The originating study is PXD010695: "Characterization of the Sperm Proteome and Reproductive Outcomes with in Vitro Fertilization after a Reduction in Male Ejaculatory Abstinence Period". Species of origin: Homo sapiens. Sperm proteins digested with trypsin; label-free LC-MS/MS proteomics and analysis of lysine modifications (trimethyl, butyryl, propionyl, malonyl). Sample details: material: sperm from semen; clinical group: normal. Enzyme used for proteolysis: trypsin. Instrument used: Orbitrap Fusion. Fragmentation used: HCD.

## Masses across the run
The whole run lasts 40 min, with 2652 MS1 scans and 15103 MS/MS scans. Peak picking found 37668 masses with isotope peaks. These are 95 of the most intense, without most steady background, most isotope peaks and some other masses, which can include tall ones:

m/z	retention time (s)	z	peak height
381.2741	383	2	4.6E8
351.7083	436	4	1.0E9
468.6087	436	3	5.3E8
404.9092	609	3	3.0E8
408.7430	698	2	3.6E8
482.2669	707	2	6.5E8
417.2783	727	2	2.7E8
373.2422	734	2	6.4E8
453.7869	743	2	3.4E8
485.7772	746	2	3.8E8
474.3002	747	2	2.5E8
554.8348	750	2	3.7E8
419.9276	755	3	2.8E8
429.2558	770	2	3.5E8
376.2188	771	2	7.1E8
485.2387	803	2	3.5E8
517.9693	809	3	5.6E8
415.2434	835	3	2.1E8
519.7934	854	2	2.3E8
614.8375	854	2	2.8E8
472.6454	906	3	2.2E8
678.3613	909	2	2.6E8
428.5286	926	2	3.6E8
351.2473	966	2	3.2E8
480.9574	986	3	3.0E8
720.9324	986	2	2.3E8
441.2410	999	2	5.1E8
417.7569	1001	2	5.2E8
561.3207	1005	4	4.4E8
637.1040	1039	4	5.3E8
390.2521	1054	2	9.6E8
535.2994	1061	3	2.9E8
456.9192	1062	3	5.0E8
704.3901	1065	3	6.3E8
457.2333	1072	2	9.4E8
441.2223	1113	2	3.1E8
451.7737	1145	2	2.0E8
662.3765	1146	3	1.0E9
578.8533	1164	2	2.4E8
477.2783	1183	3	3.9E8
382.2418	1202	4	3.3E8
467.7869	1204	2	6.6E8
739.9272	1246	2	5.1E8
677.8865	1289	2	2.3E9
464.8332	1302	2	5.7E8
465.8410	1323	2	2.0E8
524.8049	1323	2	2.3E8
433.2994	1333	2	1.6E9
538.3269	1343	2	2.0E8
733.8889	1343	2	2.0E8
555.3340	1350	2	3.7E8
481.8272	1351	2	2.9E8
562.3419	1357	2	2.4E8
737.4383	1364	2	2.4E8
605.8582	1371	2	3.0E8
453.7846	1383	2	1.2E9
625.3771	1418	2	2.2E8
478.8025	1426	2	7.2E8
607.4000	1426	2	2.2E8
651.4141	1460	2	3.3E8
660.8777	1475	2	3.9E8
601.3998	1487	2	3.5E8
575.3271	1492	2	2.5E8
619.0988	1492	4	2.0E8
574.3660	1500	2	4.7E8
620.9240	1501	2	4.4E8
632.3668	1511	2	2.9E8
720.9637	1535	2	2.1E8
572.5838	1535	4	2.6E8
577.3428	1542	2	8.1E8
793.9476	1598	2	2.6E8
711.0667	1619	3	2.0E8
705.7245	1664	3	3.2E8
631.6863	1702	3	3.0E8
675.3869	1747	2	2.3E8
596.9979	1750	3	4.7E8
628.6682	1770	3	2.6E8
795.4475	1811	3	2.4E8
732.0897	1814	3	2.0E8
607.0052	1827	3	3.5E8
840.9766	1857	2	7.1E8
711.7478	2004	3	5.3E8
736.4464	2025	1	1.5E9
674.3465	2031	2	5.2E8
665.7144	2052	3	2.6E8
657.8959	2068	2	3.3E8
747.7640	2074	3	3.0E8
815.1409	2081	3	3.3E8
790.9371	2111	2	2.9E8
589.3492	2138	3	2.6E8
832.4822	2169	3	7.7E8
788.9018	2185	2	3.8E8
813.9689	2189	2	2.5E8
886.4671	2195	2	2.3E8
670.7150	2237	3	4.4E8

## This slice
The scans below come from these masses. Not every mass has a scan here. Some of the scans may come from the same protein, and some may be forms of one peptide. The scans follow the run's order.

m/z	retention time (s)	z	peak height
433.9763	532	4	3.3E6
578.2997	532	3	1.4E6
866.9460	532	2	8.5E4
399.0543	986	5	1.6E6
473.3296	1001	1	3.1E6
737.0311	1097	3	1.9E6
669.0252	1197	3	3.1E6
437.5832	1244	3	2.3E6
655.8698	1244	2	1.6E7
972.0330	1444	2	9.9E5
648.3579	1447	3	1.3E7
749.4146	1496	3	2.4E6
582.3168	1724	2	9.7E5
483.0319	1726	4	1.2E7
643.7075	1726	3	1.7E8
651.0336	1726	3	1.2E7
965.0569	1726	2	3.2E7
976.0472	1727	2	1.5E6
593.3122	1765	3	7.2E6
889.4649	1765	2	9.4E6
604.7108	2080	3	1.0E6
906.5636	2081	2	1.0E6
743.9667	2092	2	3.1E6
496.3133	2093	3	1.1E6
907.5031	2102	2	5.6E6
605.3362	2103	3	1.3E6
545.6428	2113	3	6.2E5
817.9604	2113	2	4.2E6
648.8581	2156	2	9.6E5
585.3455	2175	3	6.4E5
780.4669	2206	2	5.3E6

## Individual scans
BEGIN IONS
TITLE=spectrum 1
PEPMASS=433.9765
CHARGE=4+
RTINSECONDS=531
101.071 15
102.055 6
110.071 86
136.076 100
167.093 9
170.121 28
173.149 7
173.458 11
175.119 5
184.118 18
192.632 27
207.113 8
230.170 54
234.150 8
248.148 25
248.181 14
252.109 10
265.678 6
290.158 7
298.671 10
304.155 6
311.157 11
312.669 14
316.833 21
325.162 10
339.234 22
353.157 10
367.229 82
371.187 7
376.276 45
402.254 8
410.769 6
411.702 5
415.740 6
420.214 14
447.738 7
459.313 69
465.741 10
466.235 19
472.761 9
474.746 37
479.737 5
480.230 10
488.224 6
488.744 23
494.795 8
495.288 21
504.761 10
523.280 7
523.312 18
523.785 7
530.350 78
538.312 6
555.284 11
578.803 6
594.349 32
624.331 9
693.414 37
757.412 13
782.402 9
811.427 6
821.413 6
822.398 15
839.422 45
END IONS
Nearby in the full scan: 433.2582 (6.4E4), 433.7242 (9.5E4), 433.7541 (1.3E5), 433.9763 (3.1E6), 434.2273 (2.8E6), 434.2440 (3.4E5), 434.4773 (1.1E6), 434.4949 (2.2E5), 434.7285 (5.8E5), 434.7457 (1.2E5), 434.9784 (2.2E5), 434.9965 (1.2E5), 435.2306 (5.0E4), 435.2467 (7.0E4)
Fragment annotation: 101.071 is immonium Q; 102.055 is immonium E; 110.071 is immonium H; 136.076 is immonium Y; 184.118 is b1++; 230.170 is tag ion; 248.148 is b2++; 252.109 is internal GGH; 304.155 is b3-NH3++; 312.669 is b3++; 339.234 is a1; 353.157 is internal TGGH; 367.229 is b1; 376.276 is y1; 411.702 is b6-NH3++; 415.740 is y5-CH4SO++; 420.214 is b6++; 447.738 is y5++; 459.313 is y2-CH4SO; 472.761 is y7-CH4SO++; 479.737 is b7-H2O++; 480.230 is b7-NH3++; 488.744 is b7++; 495.288 is b2; 504.761 is y7++; 523.312 is y2; 530.350 is y3-CH4SO; 555.284 is y8++; 594.349 is y3; 624.331 is b3; 693.414 is y4-CH4SO; 757.412 is y4; 782.402 is b5; 811.427 is a6; 821.413 is b6-H2O; 822.398 is b6-NH3; 839.422 is b6
Peptide: (tmt)-HQETGGHYAM(ox)K(tmt)
Posterior probability: 0.99

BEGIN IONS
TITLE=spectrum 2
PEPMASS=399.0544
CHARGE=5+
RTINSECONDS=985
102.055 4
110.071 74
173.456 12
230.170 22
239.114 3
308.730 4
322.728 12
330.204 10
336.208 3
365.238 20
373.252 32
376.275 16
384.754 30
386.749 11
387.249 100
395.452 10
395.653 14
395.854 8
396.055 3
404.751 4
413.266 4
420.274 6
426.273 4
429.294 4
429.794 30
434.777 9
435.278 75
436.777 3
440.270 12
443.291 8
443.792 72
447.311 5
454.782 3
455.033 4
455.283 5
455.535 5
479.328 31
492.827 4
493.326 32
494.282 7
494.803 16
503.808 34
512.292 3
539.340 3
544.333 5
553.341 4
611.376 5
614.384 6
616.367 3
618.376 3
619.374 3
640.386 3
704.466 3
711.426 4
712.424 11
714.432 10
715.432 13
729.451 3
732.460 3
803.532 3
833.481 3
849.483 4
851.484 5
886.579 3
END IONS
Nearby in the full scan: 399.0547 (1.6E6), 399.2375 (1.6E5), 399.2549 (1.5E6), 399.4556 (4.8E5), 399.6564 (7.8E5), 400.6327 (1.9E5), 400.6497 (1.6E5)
Fragment annotation: no ion series assigned
Peptide: not identified

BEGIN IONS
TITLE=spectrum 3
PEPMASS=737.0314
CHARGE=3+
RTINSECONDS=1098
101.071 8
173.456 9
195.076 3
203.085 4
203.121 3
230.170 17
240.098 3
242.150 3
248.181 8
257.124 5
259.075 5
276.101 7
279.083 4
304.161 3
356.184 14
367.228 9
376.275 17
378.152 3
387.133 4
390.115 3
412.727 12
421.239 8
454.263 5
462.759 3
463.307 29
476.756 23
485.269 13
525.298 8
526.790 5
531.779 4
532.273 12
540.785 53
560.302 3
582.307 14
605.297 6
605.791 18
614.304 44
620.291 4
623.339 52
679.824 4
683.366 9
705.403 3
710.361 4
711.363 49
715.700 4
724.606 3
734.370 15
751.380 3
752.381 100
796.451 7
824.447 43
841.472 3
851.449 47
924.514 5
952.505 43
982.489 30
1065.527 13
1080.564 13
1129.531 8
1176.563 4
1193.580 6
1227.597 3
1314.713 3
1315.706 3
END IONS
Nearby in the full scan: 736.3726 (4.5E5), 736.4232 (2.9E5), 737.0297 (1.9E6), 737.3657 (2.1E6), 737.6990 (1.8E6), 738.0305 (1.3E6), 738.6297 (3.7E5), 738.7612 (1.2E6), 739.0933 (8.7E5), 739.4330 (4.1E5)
Fragment annotation: 101.071 is immonium Q; 230.170 is tag ion; 242.150 is internal LQ; 257.124 is internal QQ; 276.101 is internal QM(ox); 279.083 is internal M(ox)M; 356.184 is b5++; 367.228 is b1; 376.275 is y1; 378.152 is internal M(ox)MV; 412.727 is b6++; 454.263 is b2; 463.307 is y2; 476.756 is b7++; 525.298 is b3; 531.779 is b8-H2O++; 532.273 is b8-NH3++; 540.785 is b8++; 605.297 is b9-H2O++; 605.791 is b9-NH3++; 614.304 is b9++; 620.291 is y8-H2O++; 623.339 is y3; 679.824 is b10++; 683.366 is a5; 711.363 is b5; 715.700 is parent-CH4SO+++; 734.370 is y4-H2O; 752.381 is y4; 796.451 is a6; 824.447 is b6; 851.449 is y5; 924.514 is a7; 952.505 is b7; 982.489 is y6; 1065.527 is y7-CH4SO; 1080.564 is b8; 1129.531 is y7; 1193.580 is y8-CH4SO; 1227.597 is b9
Peptide: (tmt)-HSAGELQQM(ox)MVEC(cam)SK(tmt)
Posterior probability: 0.99

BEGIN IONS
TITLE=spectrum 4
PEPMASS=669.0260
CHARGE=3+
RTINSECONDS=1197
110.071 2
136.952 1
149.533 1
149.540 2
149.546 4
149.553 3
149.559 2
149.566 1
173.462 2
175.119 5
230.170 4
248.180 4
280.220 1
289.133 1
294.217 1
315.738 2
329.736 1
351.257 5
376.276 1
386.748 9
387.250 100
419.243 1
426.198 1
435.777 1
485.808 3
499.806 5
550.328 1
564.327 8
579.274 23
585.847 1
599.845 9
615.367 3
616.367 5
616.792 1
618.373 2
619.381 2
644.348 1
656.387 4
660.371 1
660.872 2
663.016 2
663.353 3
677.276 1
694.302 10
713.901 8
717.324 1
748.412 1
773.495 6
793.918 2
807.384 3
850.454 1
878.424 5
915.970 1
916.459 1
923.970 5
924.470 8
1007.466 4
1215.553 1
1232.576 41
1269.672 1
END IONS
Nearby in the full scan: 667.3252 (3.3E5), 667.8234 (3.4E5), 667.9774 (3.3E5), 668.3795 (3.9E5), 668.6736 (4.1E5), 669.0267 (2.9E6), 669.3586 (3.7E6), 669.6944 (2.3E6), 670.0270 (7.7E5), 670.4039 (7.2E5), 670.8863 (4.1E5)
Fragment annotation: 175.119 is y1; 230.170 is tag ion; 289.133 is y2-NH3; 294.217 is b1++; 329.736 is b2++; 387.250 is b3++; 419.243 is y3; 426.198 is internal PQEA; 435.777 is b4++; 499.806 is b5++; 564.327 is b6++; 579.274 is y4; 599.845 is b7++; 616.792 is y10++; 656.387 is b8++; 663.016 is parent-H2O+++; 663.353 is parent-NH3+++; 677.276 is y5-NH3; 694.302 is y5; 713.901 is b9++; 773.495 is b3; 793.918 is b10++; 807.384 is y6; 850.454 is b11++; 878.424 is y7; 915.970 is b12++; 1007.466 is y8; 1215.553 is y10-NH3; 1232.576 is y10
Peptide: (tmt)-K(tmt)ADPQEAIN(deam)C(cam)LMR
Posterior probability: 0.99

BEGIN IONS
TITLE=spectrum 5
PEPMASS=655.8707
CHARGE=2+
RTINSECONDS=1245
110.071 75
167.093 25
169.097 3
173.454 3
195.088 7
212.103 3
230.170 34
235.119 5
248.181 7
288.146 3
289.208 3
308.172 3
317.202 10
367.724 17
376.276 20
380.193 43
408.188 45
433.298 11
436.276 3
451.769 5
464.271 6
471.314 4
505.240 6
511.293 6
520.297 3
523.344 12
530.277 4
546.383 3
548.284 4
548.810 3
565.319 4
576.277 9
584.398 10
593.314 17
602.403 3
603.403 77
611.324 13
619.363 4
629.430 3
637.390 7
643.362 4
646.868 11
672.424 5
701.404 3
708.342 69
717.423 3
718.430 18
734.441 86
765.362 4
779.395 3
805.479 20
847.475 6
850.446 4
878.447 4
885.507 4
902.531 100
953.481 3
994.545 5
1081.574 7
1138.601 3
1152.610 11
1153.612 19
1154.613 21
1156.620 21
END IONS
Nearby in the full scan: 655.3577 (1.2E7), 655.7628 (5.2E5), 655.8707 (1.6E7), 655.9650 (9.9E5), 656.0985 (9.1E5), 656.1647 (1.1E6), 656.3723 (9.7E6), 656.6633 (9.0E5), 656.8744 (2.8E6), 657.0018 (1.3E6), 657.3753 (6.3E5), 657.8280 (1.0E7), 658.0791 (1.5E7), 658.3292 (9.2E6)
Fragment annotation: 230.170 is tag ion; 289.208 is a1; 317.202 is b1; 376.276 is y1; 433.298 is y2; 436.276 is a2; 464.271 is b2; 546.383 is y3; 565.319 is a3; 593.314 is b3; 603.403 is y4; 646.868 is parent-H2O++; 701.404 is y5-NH3; 708.342 is b4; 718.430 is y5; 765.362 is b5; 847.475 is y6; 850.446 is a6; 878.447 is b6; 994.545 is y7
Peptide: (tmt)-SFEN(deam)GIGK(tmt)
Posterior probability: 0.99

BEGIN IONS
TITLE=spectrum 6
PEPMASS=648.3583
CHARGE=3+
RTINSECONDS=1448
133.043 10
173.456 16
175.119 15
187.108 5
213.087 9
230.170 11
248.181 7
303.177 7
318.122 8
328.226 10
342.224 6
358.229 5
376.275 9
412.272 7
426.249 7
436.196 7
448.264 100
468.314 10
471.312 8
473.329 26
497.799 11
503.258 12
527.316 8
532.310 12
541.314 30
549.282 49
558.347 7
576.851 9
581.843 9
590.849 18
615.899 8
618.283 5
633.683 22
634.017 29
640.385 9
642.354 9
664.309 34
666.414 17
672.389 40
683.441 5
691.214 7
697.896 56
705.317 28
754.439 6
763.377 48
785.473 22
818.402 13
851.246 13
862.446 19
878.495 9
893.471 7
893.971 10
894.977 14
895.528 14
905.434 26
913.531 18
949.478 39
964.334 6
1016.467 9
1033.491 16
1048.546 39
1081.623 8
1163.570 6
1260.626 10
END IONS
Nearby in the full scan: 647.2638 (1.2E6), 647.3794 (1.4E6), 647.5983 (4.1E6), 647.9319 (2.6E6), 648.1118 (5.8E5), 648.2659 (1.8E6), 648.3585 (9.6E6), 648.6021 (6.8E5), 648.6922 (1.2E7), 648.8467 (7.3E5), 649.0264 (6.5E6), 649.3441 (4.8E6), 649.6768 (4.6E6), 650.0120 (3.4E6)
Fragment annotation: 133.043 is immonium C(cam); 175.119 is y1; 187.108 is internal VS; 213.087 is internal PD; 230.170 is tag ion; 318.122 is y2-NH3; 342.224 is b4++; 436.196 is y3; 448.264 is b6++; 468.314 is b2-NH3; 497.799 is b7++; 532.310 is b8-H2O++; 541.314 is b8++; 549.282 is y4; 581.843 is b9-H2O++; 590.849 is b9++; 640.385 is b10++; 642.354 is parent-H2O+++; 664.309 is y5; 666.414 is b4-NH3; 683.441 is b4; 697.896 is b11++; 754.439 is b12++; 763.377 is y6; 862.446 is y7; 878.495 is b6-NH3; 895.528 is b6; 949.478 is y8; 1048.546 is y9; 1081.623 is b8; 1163.570 is y10; 1260.626 is y11
Peptide: (tmt)-RVPTPDVSVVDLTC(cam)R
Posterior probability: 0.99

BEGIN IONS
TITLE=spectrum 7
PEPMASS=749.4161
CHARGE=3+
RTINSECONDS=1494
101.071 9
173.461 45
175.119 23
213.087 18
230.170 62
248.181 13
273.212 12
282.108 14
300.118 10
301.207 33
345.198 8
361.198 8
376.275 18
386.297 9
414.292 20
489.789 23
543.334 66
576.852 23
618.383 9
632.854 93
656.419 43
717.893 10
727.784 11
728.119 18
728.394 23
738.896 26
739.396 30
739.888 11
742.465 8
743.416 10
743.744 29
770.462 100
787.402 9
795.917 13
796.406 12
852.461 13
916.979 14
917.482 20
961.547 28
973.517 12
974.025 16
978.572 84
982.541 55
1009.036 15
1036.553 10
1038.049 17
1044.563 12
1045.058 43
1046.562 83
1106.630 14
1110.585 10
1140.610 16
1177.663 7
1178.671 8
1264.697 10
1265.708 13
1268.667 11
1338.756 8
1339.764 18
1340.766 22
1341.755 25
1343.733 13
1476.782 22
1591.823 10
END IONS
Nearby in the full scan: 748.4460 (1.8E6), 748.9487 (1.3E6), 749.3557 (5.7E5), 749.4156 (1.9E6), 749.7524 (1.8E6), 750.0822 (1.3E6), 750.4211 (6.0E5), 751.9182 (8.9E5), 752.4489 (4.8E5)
Fragment annotation: 101.071 is immonium Q; 175.119 is y1; 213.087 is internal PD; 230.170 is tag ion; 273.212 is a1; 282.108 is internal PDS-H2O; 300.118 is internal PDS; 301.207 is b1; 361.198 is y2; 386.297 is a2; 414.292 is b2; 489.789 is y5++; 543.334 is b3; 618.383 is internal PYK(tmt); 632.854 is y8++; 656.419 is b4; 738.896 is y10++; 739.396 is y10++ M+1; 742.465 is a5; 743.416 is parent-H2O+++; 743.744 is parent-NH3+++; 770.462 is b5; 787.402 is y11-NH3++; 795.917 is y11++; 852.461 is y12++; 916.979 is y13++; 917.482 is y13++ M+1; 961.547 is y5-NH3; 973.517 is y14++; 974.025 is y14++ M+1; 978.572 is y5; 982.541 is b7; 1106.630 is y6; 1140.610 is b9; 1177.663 is y7; 1178.671 is y7 M+1; 1264.697 is y8; 1265.708 is y8 M+1; 1268.667 is b10; 1476.782 is y10
Peptide: (tmt)-AIEINPDSAQPYK(tmt)WR
Posterior probability: 0.99

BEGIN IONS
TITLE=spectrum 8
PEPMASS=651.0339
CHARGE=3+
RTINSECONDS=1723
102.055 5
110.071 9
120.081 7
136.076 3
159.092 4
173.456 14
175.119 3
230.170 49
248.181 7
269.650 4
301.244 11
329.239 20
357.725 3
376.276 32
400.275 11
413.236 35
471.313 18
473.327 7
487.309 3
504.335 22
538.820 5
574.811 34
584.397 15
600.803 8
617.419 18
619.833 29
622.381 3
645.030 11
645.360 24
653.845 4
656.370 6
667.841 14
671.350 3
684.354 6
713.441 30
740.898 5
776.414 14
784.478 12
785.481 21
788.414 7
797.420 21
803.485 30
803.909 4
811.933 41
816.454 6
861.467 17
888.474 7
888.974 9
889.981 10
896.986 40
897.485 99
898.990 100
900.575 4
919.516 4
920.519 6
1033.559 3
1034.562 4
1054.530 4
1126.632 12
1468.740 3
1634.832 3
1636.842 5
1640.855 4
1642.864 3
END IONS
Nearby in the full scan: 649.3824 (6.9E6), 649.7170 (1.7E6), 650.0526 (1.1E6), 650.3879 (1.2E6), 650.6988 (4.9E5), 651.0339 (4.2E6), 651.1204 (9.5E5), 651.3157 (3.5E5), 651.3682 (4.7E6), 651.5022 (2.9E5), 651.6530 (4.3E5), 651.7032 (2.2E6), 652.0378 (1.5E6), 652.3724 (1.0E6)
Fragment annotation: 102.055 is immonium E; 230.170 is tag ion; 301.244 is a1; 329.239 is b1; 376.276 is y1; 400.275 is b2; 471.313 is b3; 487.309 is y2-NH3; 504.335 is y2; 584.397 is b4; 617.419 is y3; 619.833 is y9++; 645.030 is parent-H2O+++; 645.360 is parent-NH3+++; 684.354 is y10++; 713.441 is b5; 740.898 is y11++; 776.414 is y12++; 784.478 is b6; 803.485 is y5; 811.933 is y13++; 1054.530 is y7
Peptide: (tmt)-VAAIEALNDGELQK(tmt) plus a sodium ion in place of a proton (+21.982 Da), site not determined
Posterior probability: 0.90

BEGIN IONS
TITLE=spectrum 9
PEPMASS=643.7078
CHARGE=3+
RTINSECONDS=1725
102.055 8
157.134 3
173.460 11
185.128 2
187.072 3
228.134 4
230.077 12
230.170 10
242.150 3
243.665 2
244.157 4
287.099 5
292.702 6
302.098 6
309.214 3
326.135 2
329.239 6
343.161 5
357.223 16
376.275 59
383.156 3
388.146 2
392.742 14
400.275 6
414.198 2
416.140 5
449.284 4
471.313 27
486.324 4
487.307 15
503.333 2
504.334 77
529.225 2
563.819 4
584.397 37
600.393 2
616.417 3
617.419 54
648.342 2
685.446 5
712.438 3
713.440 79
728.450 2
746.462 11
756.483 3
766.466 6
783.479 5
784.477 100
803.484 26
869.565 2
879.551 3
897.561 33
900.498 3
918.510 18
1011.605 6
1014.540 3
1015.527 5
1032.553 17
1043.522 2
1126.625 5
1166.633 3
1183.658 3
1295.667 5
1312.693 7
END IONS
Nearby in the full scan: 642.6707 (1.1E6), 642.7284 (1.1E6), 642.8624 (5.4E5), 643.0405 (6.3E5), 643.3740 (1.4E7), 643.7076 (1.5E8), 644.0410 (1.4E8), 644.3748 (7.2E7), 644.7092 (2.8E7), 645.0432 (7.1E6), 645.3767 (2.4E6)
Against scan 8, the neutral mass is about 21.98 Da lighter. Recurring here: that scan's b3, b4, b5, b6, y1, y2, y3 and y5. Moved by the same mass: that scan's y7 to 1032.553.
Fragment annotation: 102.055 is immonium E; 157.134 is internal AI-CO; 185.128 is internal AI; 187.072 is internal GE; 228.134 is internal LN; 230.077 is internal ND; 230.170 is tag ion; 242.150 is internal LQ; 244.157 is y2-NH3++; 287.099 is internal NDG; 302.098 is internal DGE; 309.214 is y3++; 329.239 is b1; 343.161 is internal LND; 376.275 is y1; 400.275 is b2; 414.198 is internal ALND; 416.140 is internal NDGE; 471.313 is b3; 486.324 is y2-H2O; 487.307 is y2-NH3; 504.334 is y2; 584.397 is b4; 600.393 is y3-NH3; 617.419 is y3; 685.446 is a5; 713.440 is b5; 728.450 is y4-H2O; 746.462 is y4; 756.483 is a6; 766.466 is b6-H2O; 784.477 is b6; 803.484 is y5; 869.565 is a7; 879.551 is b7-H2O; 897.561 is b7; 900.498 is y6-H2O; 918.510 is y6; 1011.605 is b8; 1014.540 is y7-H2O; 1015.527 is y7-NH3; 1032.553 is y7; 1126.625 is b9; 1166.633 is b10-NH3; 1183.658 is b10; 1295.667 is b11-NH3; 1312.693 is b11
Peptide: (tmt)-VAAIEALNDGELQK(tmt)
Posterior probability: 0.99

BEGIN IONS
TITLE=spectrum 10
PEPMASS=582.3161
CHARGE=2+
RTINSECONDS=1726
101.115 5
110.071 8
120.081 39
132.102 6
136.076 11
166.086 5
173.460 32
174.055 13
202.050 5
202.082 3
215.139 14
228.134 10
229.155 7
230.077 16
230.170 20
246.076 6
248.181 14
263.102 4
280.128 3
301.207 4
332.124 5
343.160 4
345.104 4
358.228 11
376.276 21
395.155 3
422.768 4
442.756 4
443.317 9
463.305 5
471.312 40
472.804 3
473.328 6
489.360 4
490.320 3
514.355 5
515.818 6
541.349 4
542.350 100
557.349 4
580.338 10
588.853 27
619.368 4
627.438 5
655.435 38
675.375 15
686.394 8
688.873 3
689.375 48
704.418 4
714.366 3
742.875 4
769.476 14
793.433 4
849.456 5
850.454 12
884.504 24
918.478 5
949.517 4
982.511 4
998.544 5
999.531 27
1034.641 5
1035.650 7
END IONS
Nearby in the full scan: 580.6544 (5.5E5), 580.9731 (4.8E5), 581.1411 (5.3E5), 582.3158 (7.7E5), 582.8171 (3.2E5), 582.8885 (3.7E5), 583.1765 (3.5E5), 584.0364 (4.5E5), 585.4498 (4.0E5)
Fragment annotation: 120.081 is immonium F; 166.086 is y1; 230.170 is tag ion; 263.102 is y2-NH3; 280.128 is y2; 301.207 is b1; 343.160 is internal LND; 358.228 is b2; 395.155 is y3; 443.317 is a3; 471.312 is b3; 514.355 is a4; 542.350 is b4; 627.438 is a5; 655.435 is b5; 769.476 is b6; 884.504 is b7; 998.544 is b8
Peptide: (tmt)-AGIALNDNF
Posterior probability: 0.99

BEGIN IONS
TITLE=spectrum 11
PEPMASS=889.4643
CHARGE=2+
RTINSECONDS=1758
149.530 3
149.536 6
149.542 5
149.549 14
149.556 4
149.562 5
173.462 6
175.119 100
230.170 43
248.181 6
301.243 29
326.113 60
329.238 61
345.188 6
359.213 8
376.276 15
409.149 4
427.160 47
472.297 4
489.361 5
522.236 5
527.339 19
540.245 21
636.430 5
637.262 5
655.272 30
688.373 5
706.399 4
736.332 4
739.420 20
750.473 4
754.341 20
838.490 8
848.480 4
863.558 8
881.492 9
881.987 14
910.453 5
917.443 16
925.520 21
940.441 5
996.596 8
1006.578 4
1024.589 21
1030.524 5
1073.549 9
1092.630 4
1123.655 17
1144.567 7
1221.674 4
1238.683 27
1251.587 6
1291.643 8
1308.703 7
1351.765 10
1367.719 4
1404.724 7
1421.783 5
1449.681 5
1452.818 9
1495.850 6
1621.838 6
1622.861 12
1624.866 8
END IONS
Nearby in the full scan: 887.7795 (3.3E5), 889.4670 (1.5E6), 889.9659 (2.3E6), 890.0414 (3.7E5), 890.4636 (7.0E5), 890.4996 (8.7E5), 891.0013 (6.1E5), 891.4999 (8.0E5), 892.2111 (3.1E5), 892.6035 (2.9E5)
Fragment annotation: 175.119 is y1; 230.170 is tag ion; 301.243 is a1; 326.113 is y2; 329.238 is b1; 409.149 is y3-H2O; 427.160 is y3; 522.236 is y4-H2O; 527.339 is b3; 540.245 is y4; 637.262 is y5-H2O; 655.272 is y5; 736.332 is y6-H2O; 739.420 is b5; 754.341 is y6; 838.490 is b6; 925.520 is b7; 940.441 is y8; 996.596 is a8; 1006.578 is b8-H2O; 1024.589 is b8; 1123.655 is b9; 1238.683 is b10; 1251.587 is y11; 1351.765 is b11; 1449.681 is y13; 1452.818 is b12
Peptide: (tmt)-VPTPDVSVVDLTC(triox)R
Posterior probability: 0.90

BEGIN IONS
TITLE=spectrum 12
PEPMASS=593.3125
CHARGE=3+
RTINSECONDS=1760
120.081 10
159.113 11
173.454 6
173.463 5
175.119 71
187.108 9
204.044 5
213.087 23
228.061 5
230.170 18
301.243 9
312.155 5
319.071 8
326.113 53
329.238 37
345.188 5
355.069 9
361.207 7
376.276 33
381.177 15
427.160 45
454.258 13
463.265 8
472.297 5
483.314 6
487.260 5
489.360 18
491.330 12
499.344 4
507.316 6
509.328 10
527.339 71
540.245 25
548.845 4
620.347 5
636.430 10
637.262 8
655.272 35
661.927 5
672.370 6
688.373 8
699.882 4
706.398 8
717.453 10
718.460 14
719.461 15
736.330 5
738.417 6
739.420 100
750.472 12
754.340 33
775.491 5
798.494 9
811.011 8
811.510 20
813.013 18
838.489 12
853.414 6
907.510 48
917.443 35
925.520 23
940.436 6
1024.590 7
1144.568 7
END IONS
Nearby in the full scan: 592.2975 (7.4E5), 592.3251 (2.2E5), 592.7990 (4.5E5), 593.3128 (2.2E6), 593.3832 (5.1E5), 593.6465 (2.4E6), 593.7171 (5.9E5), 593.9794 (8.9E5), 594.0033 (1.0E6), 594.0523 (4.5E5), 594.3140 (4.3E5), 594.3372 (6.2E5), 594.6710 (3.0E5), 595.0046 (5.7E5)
Same neutral mass as scan 11, in a different charge state and at about the same time. Recurring here: scan 11's b8, y1, y2, y3, y4, y5, y6 and y8.
Fragment annotation: 159.113 is internal VS-CO; 175.119 is y1; 187.108 is internal VS; 213.087 is internal PD; 230.170 is tag ion; 301.243 is a1; 312.155 is internal PDV; 326.113 is y2; 329.238 is b1; 427.160 is y3; 499.344 is a3; 509.328 is b3-H2O; 527.339 is b3; 540.245 is y4; 637.262 is y5-H2O; 655.272 is y5; 736.330 is y6-H2O; 739.420 is b5; 754.340 is y6; 838.489 is b6; 853.414 is y7; 907.510 is b7-H2O; 925.520 is b7; 940.436 is y8; 1024.590 is b8
Peptide: (tmt)-VPTPDVSVVDLTC(triox)R
Posterior probability: 0.90

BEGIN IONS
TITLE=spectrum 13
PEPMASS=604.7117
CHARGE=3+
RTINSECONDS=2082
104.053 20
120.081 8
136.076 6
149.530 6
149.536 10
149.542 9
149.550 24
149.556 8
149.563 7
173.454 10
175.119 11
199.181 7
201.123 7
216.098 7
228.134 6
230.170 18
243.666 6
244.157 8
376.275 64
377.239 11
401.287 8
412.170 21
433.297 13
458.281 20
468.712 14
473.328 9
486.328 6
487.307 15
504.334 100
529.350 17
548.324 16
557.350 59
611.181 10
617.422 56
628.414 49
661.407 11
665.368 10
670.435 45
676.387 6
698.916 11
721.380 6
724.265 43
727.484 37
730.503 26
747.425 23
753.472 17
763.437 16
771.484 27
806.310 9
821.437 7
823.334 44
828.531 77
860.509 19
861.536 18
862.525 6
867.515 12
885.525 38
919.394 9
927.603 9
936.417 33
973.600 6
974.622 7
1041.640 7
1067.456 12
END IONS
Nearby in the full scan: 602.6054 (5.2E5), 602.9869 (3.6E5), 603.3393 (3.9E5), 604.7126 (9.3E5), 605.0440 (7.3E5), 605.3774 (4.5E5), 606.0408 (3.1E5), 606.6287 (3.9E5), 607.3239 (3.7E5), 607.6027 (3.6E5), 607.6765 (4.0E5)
Fragment annotation: 175.119 is y1; 230.170 is tag ion; 401.287 is y3; 458.281 is b2; 529.350 is y4; 557.350 is b3; 628.414 is y5; 670.435 is b4; 727.484 is y6; 753.472 is b5-H2O; 771.484 is b5; 828.531 is y7; 867.515 is b6-H2O; 885.525 is b6; 927.603 is y8; 1041.640 is y9
Peptide: (tmt)-DIVLTNVTVVQLLR
Posterior probability: 0.99

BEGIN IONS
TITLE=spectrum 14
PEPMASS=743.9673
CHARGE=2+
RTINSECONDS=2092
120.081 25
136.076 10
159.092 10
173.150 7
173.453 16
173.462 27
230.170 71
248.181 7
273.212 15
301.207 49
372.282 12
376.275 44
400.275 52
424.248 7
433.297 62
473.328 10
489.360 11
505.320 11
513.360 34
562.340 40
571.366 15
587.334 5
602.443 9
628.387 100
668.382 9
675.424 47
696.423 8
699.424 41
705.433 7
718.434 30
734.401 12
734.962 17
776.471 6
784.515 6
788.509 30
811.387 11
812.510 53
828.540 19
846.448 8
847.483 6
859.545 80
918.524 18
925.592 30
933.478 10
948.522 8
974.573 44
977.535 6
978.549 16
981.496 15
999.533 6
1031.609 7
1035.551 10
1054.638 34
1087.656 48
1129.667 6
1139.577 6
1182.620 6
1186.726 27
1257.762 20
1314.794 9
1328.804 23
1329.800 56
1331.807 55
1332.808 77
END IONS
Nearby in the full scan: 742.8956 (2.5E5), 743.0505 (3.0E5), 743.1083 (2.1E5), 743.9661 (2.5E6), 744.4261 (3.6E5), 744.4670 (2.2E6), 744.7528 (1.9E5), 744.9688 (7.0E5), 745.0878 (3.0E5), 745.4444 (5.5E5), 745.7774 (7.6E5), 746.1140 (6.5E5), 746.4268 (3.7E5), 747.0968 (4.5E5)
Fragment annotation: 230.170 is tag ion; 273.212 is a1; 301.207 is b1; 372.282 is a2; 376.275 is y1; 400.275 is b2; 433.297 is y2; 513.360 is b3; 562.340 is y3; 628.387 is b4; 675.424 is y4; 699.424 is b5; 734.962 is parent-H2O++; 784.515 is a6; 788.509 is y5; 812.510 is b6; 859.545 is y6; 925.592 is b7; 974.573 is y7; 1054.638 is b8; 1087.656 is y8; 1186.726 is y9
Peptide: (tmt)-AVLDALLEGK(tmt)
Posterior probability: 0.99

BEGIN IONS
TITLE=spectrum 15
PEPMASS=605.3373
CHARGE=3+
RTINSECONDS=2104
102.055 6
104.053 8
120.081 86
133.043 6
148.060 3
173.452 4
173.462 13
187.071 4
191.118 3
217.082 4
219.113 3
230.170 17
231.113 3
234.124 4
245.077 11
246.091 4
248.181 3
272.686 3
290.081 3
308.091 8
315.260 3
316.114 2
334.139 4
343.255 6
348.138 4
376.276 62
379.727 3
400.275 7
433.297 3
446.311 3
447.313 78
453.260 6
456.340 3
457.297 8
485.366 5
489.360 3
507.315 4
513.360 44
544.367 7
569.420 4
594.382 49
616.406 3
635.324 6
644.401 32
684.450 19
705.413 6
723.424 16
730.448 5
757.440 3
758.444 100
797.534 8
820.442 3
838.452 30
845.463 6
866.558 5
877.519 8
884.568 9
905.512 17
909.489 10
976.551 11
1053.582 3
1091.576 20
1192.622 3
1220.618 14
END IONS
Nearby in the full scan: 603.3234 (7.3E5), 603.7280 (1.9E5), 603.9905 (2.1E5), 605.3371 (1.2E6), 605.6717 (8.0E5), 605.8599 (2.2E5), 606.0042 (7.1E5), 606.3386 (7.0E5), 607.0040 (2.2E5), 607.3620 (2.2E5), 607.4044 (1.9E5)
Fragment annotation: 102.055 is immonium E; 104.053 is immonium M; 120.081 is immonium F; 187.071 is internal AD; 191.118 is internal FA-CO; 217.082 is internal DE-CO; 219.113 is internal FA; 230.170 is tag ion; 245.077 is internal DE; 246.091 is internal MN; 315.260 is a1; 316.114 is internal ADE; 334.139 is internal FAD; 343.255 is b1; 376.276 is y1; 400.275 is b2; 447.313 is y2; 485.366 is a3; 513.360 is b3; 594.382 is y3; 616.406 is a4; 644.401 is b4; 705.413 is y4-H2O; 723.424 is y4; 730.448 is a5; 758.444 is b5; 820.442 is y5-H2O; 838.452 is y5; 877.519 is a6; 905.512 is b6; 909.489 is y6; 976.551 is b7; 1091.576 is b8; 1192.622 is a9; 1220.618 is b9
Peptide: (tmt)-LGLMNFADEFAK(tmt)
Posterior probability: 0.99

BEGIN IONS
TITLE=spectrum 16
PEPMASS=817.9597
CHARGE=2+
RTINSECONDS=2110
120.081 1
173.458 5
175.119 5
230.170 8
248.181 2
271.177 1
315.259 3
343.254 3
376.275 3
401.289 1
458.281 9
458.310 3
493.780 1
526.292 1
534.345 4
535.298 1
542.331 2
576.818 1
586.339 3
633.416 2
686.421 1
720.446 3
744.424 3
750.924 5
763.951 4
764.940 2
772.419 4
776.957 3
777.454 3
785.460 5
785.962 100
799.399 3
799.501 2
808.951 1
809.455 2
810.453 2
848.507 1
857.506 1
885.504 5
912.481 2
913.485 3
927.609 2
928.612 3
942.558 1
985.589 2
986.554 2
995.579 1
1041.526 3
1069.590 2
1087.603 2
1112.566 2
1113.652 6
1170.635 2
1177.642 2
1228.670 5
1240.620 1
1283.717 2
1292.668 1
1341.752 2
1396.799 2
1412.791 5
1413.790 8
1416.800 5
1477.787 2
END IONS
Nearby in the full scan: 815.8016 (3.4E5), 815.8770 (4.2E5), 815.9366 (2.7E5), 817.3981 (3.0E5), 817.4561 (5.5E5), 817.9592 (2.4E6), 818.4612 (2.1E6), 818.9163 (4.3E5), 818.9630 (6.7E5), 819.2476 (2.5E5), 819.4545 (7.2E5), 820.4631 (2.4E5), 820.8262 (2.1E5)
Fragment annotation: 175.119 is y1; 230.170 is tag ion; 271.177 is y2-NH3; 315.259 is a1; 343.254 is b1; 401.289 is y3; 458.281 is b2; 586.339 is b3; 686.421 is y6-CH4SO; 744.424 is a4; 772.419 is b4; 785.962 is parent-CH4SO++; 799.501 is y7-CH4SO; 808.951 is parent-H2O++; 809.455 is parent-NH3++; 857.506 is a5; 885.504 is b5; 985.589 is y8-CH4SO; 986.554 is b6; 1069.590 is b7-H2O; 1087.603 is b7; 1170.635 is b8-CH4SO; 1177.642 is y9; 1228.670 is y10-CH4SO; 1283.717 is b9-CH4SO; 1292.668 is y10; 1396.799 is b10-CH4SO
Peptide: (tmt)-LDQWLTTM(ox)LLR
Posterior probability: 0.99

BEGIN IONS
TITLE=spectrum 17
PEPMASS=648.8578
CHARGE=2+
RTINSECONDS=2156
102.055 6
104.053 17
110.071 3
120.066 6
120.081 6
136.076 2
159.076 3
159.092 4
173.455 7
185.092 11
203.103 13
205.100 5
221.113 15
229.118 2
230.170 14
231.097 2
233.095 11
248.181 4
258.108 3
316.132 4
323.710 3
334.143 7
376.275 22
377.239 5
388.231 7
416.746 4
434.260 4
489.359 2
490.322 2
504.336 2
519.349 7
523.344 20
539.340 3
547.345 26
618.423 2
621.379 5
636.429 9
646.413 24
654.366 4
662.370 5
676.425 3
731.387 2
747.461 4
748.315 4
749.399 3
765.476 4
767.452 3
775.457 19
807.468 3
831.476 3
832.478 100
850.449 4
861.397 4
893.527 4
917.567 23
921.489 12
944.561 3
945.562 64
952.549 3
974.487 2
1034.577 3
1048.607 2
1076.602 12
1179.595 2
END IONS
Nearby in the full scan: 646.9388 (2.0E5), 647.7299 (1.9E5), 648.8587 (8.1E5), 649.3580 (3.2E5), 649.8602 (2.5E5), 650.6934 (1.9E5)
Fragment annotation: 102.055 is y1-H2O; 104.053 is immonium M; 120.066 is y1; 120.081 is immonium F; 203.103 is y2-H2O; 205.100 is internal MT-CO; 221.113 is y2; 229.118 is internal VE; 230.170 is tag ion; 233.095 is internal MT; 334.143 is y3-H2O; 377.239 is b1; 434.260 is b2; 519.349 is a3; 547.345 is b3; 618.423 is a4; 646.413 is b4; 747.461 is a5; 775.457 is b5; 832.478 is b6; 917.567 is a7; 945.562 is b7; 1048.607 is a8; 1076.602 is b8
Peptide: (tmt)-FGIVEGLMTT
Posterior probability: 0.99

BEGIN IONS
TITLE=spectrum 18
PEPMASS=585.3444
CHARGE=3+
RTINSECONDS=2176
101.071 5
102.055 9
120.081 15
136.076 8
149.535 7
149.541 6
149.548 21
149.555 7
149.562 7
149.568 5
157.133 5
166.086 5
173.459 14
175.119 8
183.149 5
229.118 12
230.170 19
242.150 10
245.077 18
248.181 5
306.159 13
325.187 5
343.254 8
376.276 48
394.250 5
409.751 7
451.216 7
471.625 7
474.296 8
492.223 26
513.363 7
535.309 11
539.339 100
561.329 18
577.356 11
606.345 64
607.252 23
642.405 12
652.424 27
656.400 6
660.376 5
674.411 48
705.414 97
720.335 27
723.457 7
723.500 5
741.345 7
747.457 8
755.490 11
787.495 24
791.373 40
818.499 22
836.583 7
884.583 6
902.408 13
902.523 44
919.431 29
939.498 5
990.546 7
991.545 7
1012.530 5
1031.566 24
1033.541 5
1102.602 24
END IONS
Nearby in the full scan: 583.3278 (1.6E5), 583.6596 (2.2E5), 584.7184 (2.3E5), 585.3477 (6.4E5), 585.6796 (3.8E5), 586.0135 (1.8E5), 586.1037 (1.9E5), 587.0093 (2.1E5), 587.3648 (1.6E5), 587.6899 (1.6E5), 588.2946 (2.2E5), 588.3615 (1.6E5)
Fragment annotation: 102.055 is immonium E; 136.076 is immonium Y; 230.170 is tag ion; 343.254 is b1; 376.276 is y1; 474.296 is b2; 539.339 is y2; 561.329 is b3; 652.424 is y3; 656.400 is b4-H2O; 674.411 is b4; 723.457 is y4; 787.495 is b5; 902.523 is b6; 1031.566 is b7; 1102.602 is b8
Peptide: (tmt)-IMSILDEAIYK(tmt)
Posterior probability: 0.99

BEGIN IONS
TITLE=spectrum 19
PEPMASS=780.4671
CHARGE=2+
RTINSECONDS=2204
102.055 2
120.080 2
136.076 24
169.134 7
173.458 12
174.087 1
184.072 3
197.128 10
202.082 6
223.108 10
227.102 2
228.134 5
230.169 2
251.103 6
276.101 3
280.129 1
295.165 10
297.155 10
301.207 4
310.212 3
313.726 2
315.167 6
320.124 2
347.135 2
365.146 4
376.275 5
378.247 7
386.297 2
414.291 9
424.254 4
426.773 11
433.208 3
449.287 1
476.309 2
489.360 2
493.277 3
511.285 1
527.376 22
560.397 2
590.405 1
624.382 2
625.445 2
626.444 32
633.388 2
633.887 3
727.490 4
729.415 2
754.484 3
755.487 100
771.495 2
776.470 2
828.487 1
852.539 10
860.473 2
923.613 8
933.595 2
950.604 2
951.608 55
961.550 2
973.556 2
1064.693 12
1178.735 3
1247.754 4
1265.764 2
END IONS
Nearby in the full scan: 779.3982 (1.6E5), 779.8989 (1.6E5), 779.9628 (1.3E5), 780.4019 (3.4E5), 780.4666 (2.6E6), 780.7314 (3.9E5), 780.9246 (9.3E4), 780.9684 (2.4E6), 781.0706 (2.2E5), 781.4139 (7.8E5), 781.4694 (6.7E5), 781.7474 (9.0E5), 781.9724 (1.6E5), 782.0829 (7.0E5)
Fragment annotation: 102.055 is immonium E; 136.076 is immonium Y; 169.134 is internal PV-CO; 174.087 is internal NS-CO; 184.072 is internal NS-H2O; 197.128 is internal PV; 202.082 is internal NS; 223.108 is internal SY-CO; 227.102 is internal EP; 228.134 is internal IN; 230.169 is tag ion; 251.103 is internal SY; 295.165 is y2; 297.155 is internal INS-H2O; 301.207 is b1; 310.212 is internal PVI; 315.167 is internal INS; 347.135 is internal NSY-H2O; 365.146 is internal NSY; 386.297 is a2; 414.291 is b2; 424.254 is internal PVIN; 511.285 is internal PVINS; 527.376 is b3; 626.444 is b4; 727.490 is a5; 755.487 is b5; 852.539 is b6; 923.613 is a7; 933.595 is b7-H2O; 951.608 is b7; 1064.693 is b8; 1178.735 is b9; 1247.754 is b10-H2O; 1265.764 is b10
Peptide: (tmt)-ALLVEPVINSYL
Posterior probability: 0.99

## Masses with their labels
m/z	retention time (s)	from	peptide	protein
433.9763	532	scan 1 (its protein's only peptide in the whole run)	(tmt)-HQETGGHYAM(ox)K(tmt)	PRKACG (rests on one peptide)
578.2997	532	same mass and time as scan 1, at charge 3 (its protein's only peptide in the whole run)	(tmt)-HQETGGHYAM(ox)K(tmt)	PRKACG (rests on one peptide)
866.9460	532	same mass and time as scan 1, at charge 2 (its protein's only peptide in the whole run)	(tmt)-HQETGGHYAM(ox)K(tmt)	PRKACG (rests on one peptide)
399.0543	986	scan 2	unknown	-
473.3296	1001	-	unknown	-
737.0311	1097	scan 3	(tmt)-HSAGELQQM(ox)MVEC(cam)SK(tmt)	CPT2
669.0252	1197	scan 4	(tmt)-K(tmt)ADPQEAIN(deam)C(cam)LMR	NAPA
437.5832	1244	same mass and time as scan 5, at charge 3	(tmt)-SFEN(deam)GIGK(tmt)	CPT2
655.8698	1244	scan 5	(tmt)-SFEN(deam)GIGK(tmt)	CPT2
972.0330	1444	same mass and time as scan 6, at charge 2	(tmt)-RVPTPDVSVVDLTC(cam)R	GAPDHS
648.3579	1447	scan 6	(tmt)-RVPTPDVSVVDLTC(cam)R	GAPDHS
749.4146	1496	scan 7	(tmt)-AIEINPDSAQPYK(tmt)WR	ST13 (or a close relative)
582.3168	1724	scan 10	(tmt)-AGIALNDNF	GAPDHS
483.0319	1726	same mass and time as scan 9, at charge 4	(tmt)-VAAIEALNDGELQK(tmt)	ST13 (or a close relative)
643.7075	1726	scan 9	(tmt)-VAAIEALNDGELQK(tmt)	ST13 (or a close relative)
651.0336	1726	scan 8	(tmt)-VAAIEALNDGELQK(tmt), carrying a sodium ion in place of a proton (+21.982 Da) at an undetermined site	ST13 (or a close relative)
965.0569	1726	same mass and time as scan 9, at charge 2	(tmt)-VAAIEALNDGELQK(tmt)	ST13 (or a close relative)
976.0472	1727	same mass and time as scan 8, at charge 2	(tmt)-VAAIEALNDGELQK(tmt) with a sodium ion in place of a proton (+21.982 Da) (unlocalised)	ST13 (or a close relative)
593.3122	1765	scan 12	(tmt)-VPTPDVSVVDLTC(triox)R	GAPDHS
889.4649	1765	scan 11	(tmt)-VPTPDVSVVDLTC(triox)R	GAPDHS
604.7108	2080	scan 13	(tmt)-DIVLTNVTVVQLLR	GAPDHS
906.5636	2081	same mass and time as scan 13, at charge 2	(tmt)-DIVLTNVTVVQLLR	GAPDHS
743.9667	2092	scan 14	(tmt)-AVLDALLEGK(tmt)	MAP1A (or a close relative)
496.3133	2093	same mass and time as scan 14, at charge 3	(tmt)-AVLDALLEGK(tmt)	MAP1A (or a close relative)
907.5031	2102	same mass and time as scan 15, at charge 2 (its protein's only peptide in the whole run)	(tmt)-LGLMNFADEFAK(tmt)	CIBAR1 (rests on one peptide)
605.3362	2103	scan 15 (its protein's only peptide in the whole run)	(tmt)-LGLMNFADEFAK(tmt)	CIBAR1 (rests on one peptide)
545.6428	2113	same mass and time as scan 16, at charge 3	(tmt)-LDQWLTTM(ox)LLR	NAPA (or a close relative)
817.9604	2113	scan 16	(tmt)-LDQWLTTM(ox)LLR	NAPA (or a close relative)
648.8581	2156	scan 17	(tmt)-FGIVEGLMTT	GAPDHS (or a close relative)
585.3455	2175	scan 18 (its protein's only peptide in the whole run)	(tmt)-IMSILDEAIYK(tmt)	IQCD (rests on one peptide)
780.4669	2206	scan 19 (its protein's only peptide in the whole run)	(tmt)-ALLVEPVINSYL	TGM2 (rests on one peptide)

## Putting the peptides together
- Scans 3 and 5: 2 peptides of Carnitine O-palmitoyltransferase 2, mitochondrial (CPT2, P23786). These scans cover residues 86-93 and 523-537 of its 658 residues.
- Scans 4 and 16: 2 peptides of Alpha-soluble NSF attachment protein (NAPA, P54920). These scans cover residues 94-106 and 272-282 of its 295 residues. 1 of the peptides could also come from a close relative.
- Scans 6, 10, 11, 12, 13 and 17: 5 peptides of Glyceraldehyde-3-phosphate dehydrogenase, testis-specific (GAPDHS, O14556). These scans cover residues 5-18, 240-249, 306-320 and 371-379 of its 408 residues. 1 of the peptides could also come from a close relative.
- Scans 7, 8 and 9: 2 peptides of Hsc70-interacting protein (ST13, P50502). These scans cover residues 119-132 and 174-188 of its 369 residues. Each could also come from a close relative.